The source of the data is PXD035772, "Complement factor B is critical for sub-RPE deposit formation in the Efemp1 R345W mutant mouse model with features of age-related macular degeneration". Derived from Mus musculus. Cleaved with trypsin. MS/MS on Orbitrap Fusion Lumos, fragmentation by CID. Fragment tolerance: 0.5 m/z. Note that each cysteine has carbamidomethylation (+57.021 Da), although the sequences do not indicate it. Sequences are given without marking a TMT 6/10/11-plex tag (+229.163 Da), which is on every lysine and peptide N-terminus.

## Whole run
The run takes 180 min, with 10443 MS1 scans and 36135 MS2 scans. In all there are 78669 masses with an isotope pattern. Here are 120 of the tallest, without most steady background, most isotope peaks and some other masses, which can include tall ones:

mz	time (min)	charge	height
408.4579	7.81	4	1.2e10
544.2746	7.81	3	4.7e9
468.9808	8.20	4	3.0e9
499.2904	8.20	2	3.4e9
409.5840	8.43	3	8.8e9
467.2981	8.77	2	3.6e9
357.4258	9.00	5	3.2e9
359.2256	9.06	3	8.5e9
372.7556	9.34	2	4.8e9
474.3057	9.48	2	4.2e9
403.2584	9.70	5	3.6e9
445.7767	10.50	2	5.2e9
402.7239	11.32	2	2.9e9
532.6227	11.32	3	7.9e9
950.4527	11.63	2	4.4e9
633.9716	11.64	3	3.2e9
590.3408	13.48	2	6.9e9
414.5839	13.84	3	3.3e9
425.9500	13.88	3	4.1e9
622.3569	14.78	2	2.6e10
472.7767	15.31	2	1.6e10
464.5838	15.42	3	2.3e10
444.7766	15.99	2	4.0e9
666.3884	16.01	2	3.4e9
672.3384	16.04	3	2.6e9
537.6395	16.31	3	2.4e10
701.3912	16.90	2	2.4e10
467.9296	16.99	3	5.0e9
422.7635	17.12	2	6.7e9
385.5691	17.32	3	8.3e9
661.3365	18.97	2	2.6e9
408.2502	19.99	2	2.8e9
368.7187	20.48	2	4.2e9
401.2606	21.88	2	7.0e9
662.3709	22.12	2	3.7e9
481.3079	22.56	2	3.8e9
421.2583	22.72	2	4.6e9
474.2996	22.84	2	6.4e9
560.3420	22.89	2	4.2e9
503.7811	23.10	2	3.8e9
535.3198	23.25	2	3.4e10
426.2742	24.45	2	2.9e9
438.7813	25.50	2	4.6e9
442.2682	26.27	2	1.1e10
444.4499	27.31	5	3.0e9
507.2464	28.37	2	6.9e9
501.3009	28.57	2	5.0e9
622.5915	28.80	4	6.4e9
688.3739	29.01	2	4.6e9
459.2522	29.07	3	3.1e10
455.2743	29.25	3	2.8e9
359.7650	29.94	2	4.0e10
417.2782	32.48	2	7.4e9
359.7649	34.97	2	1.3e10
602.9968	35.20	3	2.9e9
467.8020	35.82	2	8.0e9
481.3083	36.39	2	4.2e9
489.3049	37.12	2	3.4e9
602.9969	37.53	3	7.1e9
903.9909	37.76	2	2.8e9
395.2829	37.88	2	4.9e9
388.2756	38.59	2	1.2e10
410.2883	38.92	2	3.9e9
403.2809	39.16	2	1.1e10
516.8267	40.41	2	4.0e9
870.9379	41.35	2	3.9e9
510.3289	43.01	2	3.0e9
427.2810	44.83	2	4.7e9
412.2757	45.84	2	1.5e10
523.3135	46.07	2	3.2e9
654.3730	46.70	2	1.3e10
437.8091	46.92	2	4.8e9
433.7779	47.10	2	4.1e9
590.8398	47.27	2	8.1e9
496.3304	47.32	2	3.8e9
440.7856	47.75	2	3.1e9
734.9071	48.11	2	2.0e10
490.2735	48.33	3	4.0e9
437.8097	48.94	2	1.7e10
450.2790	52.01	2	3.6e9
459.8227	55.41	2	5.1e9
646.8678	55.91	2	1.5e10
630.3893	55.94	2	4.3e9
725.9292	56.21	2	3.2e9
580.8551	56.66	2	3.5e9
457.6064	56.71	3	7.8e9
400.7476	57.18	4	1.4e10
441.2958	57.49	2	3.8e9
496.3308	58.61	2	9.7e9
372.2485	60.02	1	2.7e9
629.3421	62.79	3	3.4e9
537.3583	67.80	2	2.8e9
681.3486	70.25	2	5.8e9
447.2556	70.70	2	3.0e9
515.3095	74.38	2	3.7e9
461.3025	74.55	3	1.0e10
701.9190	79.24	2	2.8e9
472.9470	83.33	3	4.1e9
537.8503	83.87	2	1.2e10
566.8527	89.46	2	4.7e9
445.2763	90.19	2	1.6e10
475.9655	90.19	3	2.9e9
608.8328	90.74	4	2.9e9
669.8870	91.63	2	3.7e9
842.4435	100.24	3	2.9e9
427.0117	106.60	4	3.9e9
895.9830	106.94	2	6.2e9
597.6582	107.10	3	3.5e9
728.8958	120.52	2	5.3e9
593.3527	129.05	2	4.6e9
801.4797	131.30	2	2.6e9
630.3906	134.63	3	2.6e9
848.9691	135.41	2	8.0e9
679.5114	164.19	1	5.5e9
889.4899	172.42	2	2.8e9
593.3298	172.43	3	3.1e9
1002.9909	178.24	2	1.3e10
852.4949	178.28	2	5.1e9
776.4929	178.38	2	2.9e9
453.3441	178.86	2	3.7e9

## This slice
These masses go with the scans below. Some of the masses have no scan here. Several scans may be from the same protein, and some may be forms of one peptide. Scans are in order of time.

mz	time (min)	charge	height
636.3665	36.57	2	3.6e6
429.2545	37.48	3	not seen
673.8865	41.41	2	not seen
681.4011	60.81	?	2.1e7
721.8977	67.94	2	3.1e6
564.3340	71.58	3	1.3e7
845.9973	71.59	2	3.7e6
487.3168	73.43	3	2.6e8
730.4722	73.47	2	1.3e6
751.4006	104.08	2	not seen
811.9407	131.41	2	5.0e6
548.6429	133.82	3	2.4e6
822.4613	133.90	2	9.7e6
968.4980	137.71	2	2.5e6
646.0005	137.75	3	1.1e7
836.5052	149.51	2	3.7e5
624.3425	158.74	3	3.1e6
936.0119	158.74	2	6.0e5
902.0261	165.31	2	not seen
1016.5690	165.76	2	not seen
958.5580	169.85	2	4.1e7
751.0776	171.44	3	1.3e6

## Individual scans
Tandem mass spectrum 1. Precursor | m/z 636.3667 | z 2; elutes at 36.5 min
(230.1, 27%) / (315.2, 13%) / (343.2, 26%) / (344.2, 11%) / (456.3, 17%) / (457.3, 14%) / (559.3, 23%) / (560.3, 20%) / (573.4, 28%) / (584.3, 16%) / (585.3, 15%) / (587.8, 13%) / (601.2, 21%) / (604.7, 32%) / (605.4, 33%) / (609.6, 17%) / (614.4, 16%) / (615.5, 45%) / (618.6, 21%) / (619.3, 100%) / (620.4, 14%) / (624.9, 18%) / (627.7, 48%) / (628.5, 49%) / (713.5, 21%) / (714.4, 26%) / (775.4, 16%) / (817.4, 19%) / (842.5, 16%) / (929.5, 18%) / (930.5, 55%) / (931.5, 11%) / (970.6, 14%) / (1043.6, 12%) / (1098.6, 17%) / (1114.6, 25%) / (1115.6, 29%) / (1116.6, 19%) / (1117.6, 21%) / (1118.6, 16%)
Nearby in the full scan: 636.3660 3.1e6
Candidate peptides:
1. IIQEQQQR 0.90
From: Synaptotagmin-like protein 4 (Sytl4, Q9R0Q1)
Ions assigned: 559.3 y4, 929.5 y7, 343.2 b1, 456.3 b2, 584.3 b3, 713.5 b4, 315.2 a1, 627.7 prec-18^2+

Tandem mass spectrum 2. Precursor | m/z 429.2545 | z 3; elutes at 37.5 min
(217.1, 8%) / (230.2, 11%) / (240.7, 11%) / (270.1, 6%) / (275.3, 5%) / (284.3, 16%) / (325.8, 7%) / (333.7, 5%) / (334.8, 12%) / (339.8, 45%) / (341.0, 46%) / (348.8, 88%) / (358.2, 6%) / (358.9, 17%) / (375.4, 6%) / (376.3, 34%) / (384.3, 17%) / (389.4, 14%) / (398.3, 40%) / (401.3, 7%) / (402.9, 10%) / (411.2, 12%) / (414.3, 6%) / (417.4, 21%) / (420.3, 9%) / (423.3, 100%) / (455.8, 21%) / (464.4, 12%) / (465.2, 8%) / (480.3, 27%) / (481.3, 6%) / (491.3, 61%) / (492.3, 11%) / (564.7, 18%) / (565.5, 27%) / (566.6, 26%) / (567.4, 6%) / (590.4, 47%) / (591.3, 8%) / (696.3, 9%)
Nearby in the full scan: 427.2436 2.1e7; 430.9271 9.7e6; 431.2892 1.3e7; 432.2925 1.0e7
Candidate peptides:
1. LHSEVDK 0.95
From: Phosphatidylinositol 3,4,5-trisphosphate 5-phosphatase 2 (Inppl1, Q6P549)
Ions assigned: 376.3 y1, 491.3 y2, 590.4 y3, 480.3 b2, 240.7 b2^2+, 284.3 b3^2+, 696.3 b4, 348.8 b4^2+, 398.3 b5^2+, 455.8 b6^2+, 358.2 y1-18, 339.8 b4-18^2+, 389.4 b5-18^2+, 423.3 prec-18^3+, 481.3 b2 isotope, 492.3 y2 isotope, 591.3 y3 isotope

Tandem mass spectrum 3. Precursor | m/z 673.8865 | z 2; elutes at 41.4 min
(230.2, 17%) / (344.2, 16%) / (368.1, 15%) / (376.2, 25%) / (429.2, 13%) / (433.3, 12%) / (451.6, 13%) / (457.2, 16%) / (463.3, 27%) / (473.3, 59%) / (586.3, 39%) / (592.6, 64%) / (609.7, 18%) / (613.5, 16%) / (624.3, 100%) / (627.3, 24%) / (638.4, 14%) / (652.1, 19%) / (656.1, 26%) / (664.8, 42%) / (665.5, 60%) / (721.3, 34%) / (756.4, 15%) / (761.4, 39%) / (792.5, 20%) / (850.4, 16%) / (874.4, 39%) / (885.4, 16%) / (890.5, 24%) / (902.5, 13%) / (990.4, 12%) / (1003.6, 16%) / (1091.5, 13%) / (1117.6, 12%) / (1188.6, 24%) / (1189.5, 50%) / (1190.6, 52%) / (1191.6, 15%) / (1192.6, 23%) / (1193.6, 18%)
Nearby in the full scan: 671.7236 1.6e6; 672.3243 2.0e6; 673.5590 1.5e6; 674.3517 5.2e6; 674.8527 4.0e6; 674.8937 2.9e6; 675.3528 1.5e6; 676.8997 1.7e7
Candidate peptides:
1. NLESSNPK 0.98
From: Laminin subunit gamma-1 (Lamc1, P02468)
Ions assigned: 376.2 y1, 473.3 y2, 761.4 y5, 890.5 y6, 1003.6 y7, 344.2 b1, 457.2 b2, 586.3 b3, 874.4 b6, 429.2 a2, 664.8 prec-18^2+

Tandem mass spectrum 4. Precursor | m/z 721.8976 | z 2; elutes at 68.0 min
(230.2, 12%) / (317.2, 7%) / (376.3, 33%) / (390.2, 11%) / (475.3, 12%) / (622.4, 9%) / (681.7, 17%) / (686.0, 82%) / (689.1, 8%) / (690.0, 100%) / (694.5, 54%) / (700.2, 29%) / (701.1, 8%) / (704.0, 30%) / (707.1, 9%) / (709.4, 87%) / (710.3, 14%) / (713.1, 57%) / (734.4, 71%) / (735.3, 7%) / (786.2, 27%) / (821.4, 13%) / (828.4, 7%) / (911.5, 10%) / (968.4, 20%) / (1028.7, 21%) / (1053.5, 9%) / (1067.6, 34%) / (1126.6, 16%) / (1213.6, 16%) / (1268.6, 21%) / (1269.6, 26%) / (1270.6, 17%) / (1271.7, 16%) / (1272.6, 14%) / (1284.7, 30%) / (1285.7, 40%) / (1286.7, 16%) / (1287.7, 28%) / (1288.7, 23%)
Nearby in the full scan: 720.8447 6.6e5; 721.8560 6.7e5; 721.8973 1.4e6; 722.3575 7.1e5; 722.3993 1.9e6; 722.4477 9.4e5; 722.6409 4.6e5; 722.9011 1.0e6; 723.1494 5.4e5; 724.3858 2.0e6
Candidate peptides:
1. SGGTSDSFVK 0.99
From: Synaptotagmin-like protein 4 (Sytl4, Q9R0Q1) (or a close relative)
Ions assigned: 376.3 y1, 475.3 y2, 622.4 y3, 709.4 y4, 911.5 y6, 1126.6 y9, 317.2 b1, 734.4 b6, 821.4 b7, 968.4 b8, 1067.6 b9, 713.1 prec-18^2+, 710.3 y4 isotope, 735.3 b6 isotope

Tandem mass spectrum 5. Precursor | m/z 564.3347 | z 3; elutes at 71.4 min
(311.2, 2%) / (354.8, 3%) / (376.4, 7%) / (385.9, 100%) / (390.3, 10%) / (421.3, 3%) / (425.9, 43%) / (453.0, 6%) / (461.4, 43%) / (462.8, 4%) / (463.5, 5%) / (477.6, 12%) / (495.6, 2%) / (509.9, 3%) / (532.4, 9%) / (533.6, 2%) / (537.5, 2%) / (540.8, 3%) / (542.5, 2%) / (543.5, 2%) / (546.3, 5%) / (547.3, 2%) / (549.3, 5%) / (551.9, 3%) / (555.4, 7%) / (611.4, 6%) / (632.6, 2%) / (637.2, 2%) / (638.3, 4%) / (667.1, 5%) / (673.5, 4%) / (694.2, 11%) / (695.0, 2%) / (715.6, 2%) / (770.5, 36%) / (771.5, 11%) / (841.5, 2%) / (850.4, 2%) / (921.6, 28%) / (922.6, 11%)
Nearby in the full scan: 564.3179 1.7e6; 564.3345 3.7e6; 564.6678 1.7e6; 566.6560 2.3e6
Candidate peptides:
1. AAPAAPAAAPPAEK 0.90
From: Histone H1.2 (H1-2, P15864)
Ions assigned: 376.4 y1, 673.5 y4, 770.5 y5, 385.9 y5^2+, 421.3 y6^2+, 540.8 y9^2+, 611.4 b5, 390.3 b7^2+, 425.9 b8^2+, 921.6 b9, 461.4 b9^2+, 509.9 b10^2+, 771.5 y5 isotope, 922.6 b9 isotope

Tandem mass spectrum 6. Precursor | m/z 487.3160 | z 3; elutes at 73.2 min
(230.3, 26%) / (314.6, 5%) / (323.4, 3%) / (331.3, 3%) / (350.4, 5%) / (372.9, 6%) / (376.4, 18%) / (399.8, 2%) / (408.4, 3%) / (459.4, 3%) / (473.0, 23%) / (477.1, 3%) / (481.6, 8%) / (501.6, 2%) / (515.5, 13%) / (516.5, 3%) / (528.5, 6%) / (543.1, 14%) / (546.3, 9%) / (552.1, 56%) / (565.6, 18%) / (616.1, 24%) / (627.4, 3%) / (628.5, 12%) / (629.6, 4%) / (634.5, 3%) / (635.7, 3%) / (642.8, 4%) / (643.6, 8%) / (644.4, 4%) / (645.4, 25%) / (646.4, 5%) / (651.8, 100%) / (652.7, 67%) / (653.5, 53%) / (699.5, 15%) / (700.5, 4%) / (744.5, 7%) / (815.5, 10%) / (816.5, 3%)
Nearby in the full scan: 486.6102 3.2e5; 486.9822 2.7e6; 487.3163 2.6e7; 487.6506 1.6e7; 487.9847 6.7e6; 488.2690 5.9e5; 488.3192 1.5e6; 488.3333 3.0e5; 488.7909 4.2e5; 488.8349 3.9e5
Candidate peptides:
1. TGASVVAIRK 0.99
From: Heterochromatin protein 1-binding protein 3 (Hp1bp3, Q3TEA8)
Ions assigned: 376.4 y1, 565.6 y9^2+, 331.3 b1, 459.4 b3, 230.3 b3^2+, 546.3 b4, 744.5 b6, 372.9 b6^2+, 543.1 b9^2+, 628.5 y3-17, 699.5 y4-17, 645.4 b5 or y3, 815.5 b7 or y5, 481.6 prec-18^3+, 629.6 y3-17 isotope, 700.5 y4-17 isotope

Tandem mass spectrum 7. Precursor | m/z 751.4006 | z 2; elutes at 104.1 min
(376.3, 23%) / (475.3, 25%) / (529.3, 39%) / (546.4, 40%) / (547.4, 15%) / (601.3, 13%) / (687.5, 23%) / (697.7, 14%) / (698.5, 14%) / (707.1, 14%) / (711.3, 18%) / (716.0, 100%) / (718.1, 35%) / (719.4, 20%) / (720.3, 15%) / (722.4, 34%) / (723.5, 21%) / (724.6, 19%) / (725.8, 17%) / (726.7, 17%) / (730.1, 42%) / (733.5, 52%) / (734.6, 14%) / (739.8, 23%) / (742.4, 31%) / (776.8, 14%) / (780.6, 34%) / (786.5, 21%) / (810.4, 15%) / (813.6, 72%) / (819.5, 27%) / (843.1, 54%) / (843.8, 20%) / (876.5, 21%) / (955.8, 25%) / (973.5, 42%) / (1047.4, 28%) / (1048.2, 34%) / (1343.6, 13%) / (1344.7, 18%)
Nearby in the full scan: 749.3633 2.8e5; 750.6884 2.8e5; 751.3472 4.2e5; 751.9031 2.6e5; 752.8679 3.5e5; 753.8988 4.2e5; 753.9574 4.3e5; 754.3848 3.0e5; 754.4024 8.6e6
Candidate peptides:
1. ALDYEMSSK 0.90
From: Protocadherin Fat 4 (Fat4, Q2PZL6)
Ions assigned: 376.3 y1, 810.4 y5, 973.5 y6, 601.3 y8^2+, 529.3 b3, 742.4 prec-18^2+

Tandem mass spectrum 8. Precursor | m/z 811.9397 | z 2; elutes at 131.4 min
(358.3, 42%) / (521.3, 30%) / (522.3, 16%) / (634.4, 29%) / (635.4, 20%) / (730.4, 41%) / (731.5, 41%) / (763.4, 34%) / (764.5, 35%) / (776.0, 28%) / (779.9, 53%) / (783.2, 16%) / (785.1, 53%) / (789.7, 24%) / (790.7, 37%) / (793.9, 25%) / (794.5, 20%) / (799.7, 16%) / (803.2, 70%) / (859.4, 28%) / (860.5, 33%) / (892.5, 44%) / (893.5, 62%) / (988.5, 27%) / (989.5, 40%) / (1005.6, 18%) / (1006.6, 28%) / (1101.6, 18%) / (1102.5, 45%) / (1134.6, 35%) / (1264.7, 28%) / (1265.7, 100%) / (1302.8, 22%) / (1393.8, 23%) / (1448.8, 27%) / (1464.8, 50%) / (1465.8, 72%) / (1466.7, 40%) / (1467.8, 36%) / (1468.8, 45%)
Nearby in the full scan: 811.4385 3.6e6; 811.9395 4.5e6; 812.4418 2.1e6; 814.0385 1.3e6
Candidate peptides:
1. EM[+15.9949]EEQIEIK 0.85
2. QYLEELQSVQR at M+1 0.10
The fragments do not clearly separate these candidates.
From: Ecotropic viral integration site 5 like (Evi5l, H3BKQ3)
Ions assigned, assuming the first: 859.4 y5, 1264.7 y8, 764.5 b4, 892.5 b5, 1005.6 b6, 1134.6 b7, 358.3 y1-18, 988.5 y6 or b6-17, 803.2 prec-18^2+

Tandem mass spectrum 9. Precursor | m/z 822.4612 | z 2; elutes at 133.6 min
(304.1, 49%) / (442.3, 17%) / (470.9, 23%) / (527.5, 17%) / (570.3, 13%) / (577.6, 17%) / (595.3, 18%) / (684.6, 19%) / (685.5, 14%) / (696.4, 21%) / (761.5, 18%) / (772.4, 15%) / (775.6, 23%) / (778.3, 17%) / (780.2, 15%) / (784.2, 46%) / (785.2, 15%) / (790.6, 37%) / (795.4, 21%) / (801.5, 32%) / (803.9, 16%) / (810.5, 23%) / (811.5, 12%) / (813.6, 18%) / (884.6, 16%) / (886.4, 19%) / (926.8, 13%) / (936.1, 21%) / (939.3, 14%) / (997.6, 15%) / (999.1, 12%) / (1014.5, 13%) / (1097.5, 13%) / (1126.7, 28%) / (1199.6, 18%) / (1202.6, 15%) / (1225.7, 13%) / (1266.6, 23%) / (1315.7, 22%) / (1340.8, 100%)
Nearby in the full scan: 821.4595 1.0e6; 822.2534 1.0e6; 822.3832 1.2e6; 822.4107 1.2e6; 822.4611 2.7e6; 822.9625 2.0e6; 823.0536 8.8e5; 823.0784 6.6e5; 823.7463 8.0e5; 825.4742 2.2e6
Candidate peptides:
1. VLQQSVLEVDER 0.99
From: Protein Z-dependent protease inhibitor (Serpina10, Q8R121)
Ions assigned: 304.1 y2, 1202.6 y10, 1315.7 y11, 442.3 b2, 570.3 b3, 884.6 b6, 997.6 b7, 1126.7 b8, 1225.7 b9, 1340.8 b10, 813.6 prec-18^2+

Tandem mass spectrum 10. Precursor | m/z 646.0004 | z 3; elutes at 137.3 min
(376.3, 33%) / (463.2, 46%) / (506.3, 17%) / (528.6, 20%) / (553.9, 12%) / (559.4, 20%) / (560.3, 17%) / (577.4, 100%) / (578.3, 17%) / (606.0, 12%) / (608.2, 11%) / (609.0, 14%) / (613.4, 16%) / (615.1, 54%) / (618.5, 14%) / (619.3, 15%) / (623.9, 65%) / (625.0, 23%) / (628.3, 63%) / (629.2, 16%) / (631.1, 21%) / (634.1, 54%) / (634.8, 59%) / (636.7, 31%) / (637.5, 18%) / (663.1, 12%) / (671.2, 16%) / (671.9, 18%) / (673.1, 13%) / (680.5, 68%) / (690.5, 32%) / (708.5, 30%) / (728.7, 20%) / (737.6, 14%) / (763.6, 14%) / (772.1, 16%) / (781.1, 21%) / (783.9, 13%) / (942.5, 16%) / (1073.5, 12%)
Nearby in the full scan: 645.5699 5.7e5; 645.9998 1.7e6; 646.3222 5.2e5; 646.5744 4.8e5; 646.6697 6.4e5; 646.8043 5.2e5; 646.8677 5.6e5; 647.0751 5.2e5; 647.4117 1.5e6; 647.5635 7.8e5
Candidate peptides:
1. YISDSM[+15.9949]NW[+3.9949]LNSK 0.90
From: Heat shock 70 kDa protein 4L (Hspa4l, P48722)
Ions assigned: 376.3 y1, 463.2 y2, 577.4 y3, 690.5 y4, 615.1 y8^2+, 506.3 b2, 708.5 b4, 942.5 b6, 623.9 b8^2+, 680.5 b9^2+, 737.6 b10^2+, 781.1 b11^2+, 559.4 y3-18, 606.0 y8-18^2+, 763.6 y11-18^2+, 578.3 y3 isotope

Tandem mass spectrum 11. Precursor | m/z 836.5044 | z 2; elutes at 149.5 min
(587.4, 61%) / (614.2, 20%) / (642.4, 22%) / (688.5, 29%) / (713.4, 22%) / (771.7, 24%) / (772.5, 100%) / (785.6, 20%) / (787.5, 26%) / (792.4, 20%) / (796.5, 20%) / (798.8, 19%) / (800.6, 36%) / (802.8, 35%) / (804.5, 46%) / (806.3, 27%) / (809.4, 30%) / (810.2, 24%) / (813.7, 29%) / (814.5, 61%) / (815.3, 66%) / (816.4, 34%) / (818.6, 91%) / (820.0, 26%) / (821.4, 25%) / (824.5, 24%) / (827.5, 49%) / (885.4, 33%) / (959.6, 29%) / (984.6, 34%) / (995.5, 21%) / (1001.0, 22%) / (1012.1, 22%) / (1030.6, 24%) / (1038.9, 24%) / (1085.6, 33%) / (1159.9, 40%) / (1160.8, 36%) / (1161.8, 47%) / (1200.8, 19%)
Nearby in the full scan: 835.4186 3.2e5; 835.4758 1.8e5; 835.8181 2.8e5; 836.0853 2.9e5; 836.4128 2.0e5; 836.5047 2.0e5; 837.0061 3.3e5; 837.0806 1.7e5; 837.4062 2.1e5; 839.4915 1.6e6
Candidate peptides:
1. LEGLATAVTPNK 0.99
From: Oxysterol-binding protein-related protein 11 (Osbpl11, Q8CI95)
Ions assigned: 587.4 y3, 688.5 y4, 787.5 y5, 959.6 y7, 1030.6 y8, 1200.8 y10, 642.4 b4, 713.4 b5, 814.5 b6, 885.4 b7, 984.6 b8, 1085.6 b9, 796.5 b6-18, 827.5 prec-18^2+

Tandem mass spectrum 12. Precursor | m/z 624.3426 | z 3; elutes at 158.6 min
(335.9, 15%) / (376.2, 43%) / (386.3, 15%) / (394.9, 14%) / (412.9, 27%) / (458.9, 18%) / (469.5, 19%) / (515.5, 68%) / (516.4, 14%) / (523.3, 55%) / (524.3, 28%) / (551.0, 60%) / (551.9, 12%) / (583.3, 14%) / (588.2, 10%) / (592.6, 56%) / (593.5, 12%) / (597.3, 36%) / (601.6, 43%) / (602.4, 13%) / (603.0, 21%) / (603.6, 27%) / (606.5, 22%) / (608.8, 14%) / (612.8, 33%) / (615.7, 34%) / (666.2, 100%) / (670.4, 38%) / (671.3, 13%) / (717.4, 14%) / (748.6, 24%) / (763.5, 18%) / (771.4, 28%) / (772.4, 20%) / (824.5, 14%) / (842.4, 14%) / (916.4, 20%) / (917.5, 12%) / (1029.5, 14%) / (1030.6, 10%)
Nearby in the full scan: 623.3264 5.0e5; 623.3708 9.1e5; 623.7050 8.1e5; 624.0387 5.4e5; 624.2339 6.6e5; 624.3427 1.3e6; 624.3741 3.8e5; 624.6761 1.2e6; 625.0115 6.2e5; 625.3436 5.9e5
Candidate peptides:
1. QMVEAQLATFM[+15.9949]K 0.99
From: Protein S100-A9 (S100a9, P31725)
Ions assigned: 376.2 y1, 523.3 y2, 670.4 y3, 335.9 y3^2+, 771.4 y4, 386.3 y4^2+, 842.4 y5, 588.2 b3, 717.4 b4, 916.4 b6, 458.9 b6^2+, 1029.5 b7, 515.5 b7^2+, 551.0 b8^2+, 601.6 b9^2+, 824.5 y5-18, 592.6 b9-18^2+, 748.6 b11^2+ or y11-18^2+, 671.3 y3 isotope, 917.5 b6 isotope, 1030.6 b7 isotope

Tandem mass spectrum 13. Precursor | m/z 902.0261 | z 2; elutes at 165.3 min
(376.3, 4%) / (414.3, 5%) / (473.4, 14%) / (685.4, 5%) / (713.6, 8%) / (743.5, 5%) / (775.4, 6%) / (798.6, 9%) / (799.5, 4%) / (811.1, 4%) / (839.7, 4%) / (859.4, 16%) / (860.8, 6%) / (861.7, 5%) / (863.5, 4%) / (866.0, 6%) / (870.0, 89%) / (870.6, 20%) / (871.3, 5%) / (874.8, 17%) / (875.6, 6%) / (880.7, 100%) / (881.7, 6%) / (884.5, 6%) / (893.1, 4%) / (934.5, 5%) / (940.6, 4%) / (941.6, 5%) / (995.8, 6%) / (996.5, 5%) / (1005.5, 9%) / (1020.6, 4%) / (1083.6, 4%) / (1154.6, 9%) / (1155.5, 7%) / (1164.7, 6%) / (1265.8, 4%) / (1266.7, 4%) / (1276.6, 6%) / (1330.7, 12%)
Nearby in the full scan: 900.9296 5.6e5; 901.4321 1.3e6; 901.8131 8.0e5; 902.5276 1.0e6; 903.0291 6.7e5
Candidate peptides:
1. AILSAIAAM[+15.9949]NEPK 0.99
From: Heterochromatin protein 1-binding protein 3 (Hp1bp3, Q3TEA8)
Ions assigned: 376.3 y1, 473.4 y2, 863.5 y5, 934.5 y6, 1005.5 y7, 1276.6 y10, 414.3 b2, 685.4 b5, 798.6 b6, 940.6 b8, 1330.7 b11, 893.1 prec-18^2+, 799.5 b6 isotope

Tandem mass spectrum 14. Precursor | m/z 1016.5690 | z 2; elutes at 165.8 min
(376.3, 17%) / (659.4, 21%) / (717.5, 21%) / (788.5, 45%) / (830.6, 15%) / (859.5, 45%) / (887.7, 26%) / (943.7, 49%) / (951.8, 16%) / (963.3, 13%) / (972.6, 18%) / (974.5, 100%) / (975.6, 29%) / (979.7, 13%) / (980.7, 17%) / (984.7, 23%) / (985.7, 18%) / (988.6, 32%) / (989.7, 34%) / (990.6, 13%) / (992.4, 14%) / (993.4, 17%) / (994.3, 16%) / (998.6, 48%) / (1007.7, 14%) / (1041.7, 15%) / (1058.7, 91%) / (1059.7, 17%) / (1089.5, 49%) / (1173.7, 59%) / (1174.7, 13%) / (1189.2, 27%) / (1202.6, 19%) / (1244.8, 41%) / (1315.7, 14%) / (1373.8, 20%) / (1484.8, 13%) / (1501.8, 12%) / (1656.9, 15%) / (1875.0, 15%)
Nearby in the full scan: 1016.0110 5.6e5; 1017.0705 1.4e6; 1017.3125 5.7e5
Candidate peptides:
1. STLQEAN[+0.9840]DILNNLK 0.99
From: Laminin subunit gamma-1 (Lamc1, P02468)
Ions assigned: 376.3 y1, 717.5 y4, 830.6 y5, 943.7 y6, 1058.7 y7, 1173.7 y8, 1244.8 y9, 1373.8 y10, 1501.8 y11, 659.4 b4, 788.5 b5, 859.5 b6, 974.5 b7, 1089.5 b8, 1202.6 b9, 1315.7 b10, 1656.9 b13, 1484.8 y11-17, 1007.7 prec-18^2+, 975.6 b7 isotope, 1059.7 y7 isotope, 1174.7 y8 isotope

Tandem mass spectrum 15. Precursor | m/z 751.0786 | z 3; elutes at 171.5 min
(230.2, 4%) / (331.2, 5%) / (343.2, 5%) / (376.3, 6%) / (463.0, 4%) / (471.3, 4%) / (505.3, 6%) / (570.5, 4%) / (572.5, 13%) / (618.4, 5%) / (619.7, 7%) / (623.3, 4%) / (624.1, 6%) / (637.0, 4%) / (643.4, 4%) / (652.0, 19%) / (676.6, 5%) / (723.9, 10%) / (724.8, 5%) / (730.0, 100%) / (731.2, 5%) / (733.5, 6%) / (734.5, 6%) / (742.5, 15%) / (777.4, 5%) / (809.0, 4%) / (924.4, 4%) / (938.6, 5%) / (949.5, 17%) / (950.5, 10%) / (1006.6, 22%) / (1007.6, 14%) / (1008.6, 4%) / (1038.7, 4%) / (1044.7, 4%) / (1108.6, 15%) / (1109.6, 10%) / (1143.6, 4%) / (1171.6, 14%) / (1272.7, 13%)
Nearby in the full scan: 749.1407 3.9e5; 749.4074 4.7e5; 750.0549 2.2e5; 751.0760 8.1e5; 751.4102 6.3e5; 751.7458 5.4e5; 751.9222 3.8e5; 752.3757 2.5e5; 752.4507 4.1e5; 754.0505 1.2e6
Candidate peptides:
1. SM[+15.9949]EAIFLAHGPSFIEK 0.99
From: Ectonucleotide pyrophosphatase/phosphodiesterase family member 3 (Enpp3, Q6DYE8)
Ions assigned: 376.3 y1, 505.3 y2, 618.4 y3, 949.5 y6, 1006.6 y7, 1143.6 y8, 572.5 y8^2+, 777.4 b5, 924.4 b6, 1108.6 b8, 623.3 b9^2+, 652.0 b10^2+, 938.6 b15^2+, 950.5 y6 isotope, 1007.6 y7 isotope, 1109.6 b8 isotope

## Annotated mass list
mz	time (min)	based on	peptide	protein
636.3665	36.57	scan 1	IIQEQQQR	Sytl4
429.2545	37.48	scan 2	LHSEVDK	Inppl1
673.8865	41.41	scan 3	NLESSNPK	Lamc1
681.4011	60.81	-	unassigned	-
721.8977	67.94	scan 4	SGGTSDSFVK	Sytl4 (or a close relative)
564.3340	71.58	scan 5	AAPAAPAAAPPAEK	H1-2
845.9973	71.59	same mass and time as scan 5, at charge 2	AAPAAPAAAPPAEK	H1-2
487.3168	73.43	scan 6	TGASVVAIRK	Hp1bp3
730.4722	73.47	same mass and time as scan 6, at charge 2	TGASVVAIRK	Hp1bp3
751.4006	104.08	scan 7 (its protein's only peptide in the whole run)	ALDYEMSSK	Fat4 (rests on one peptide)
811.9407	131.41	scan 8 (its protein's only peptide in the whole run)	EM[+15.9949]EEQIEIK	Evi5l (rests on one peptide)
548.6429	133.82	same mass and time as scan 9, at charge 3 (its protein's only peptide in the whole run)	VLQQSVLEVDER	Serpina10 (rests on one peptide)
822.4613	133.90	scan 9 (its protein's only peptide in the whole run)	VLQQSVLEVDER	Serpina10 (rests on one peptide)
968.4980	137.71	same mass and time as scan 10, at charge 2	YISDSM[+15.9949]NW[+3.9949]LNSK	Hspa4l
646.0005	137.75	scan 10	YISDSM[+15.9949]NW[+3.9949]LNSK	Hspa4l
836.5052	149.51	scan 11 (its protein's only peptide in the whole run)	LEGLATAVTPNK	Osbpl11 (rests on one peptide)
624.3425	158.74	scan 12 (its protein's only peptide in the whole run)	QMVEAQLATFM[+15.9949]K	S100a9 (rests on one peptide)
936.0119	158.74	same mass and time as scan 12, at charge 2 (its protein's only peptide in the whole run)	QMVEAQLATFM[+15.9949]K	S100a9 (rests on one peptide)
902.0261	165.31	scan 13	AILSAIAAM[+15.9949]NEPK	Hp1bp3
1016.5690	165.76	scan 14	STLQEAN[+0.9840]DILNNLK	Lamc1
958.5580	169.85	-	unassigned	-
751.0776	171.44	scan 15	SM[+15.9949]EAIFLAHGPSFIEK	Enpp3

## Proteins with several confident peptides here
- Scans 1 and 4: 2 peptides of Synaptotagmin-like protein 4 (Sytl4, Q9R0Q1). These scans cover residues 171-178 and 545-554 of its 673 residues. 1 of the peptides could also come from a close relative.
- Scans 3 and 14: 2 peptides of Laminin subunit gamma-1 (Lamc1, P02468). These scans cover residues 481-488 and 1356-1369 of its 1607 residues.
- Scans 6 and 13: 2 peptides of Heterochromatin protein 1-binding protein 3 (Hp1bp3, Q3TEA8). These scans cover residues 178-187 and 345-357 of its 554 residues.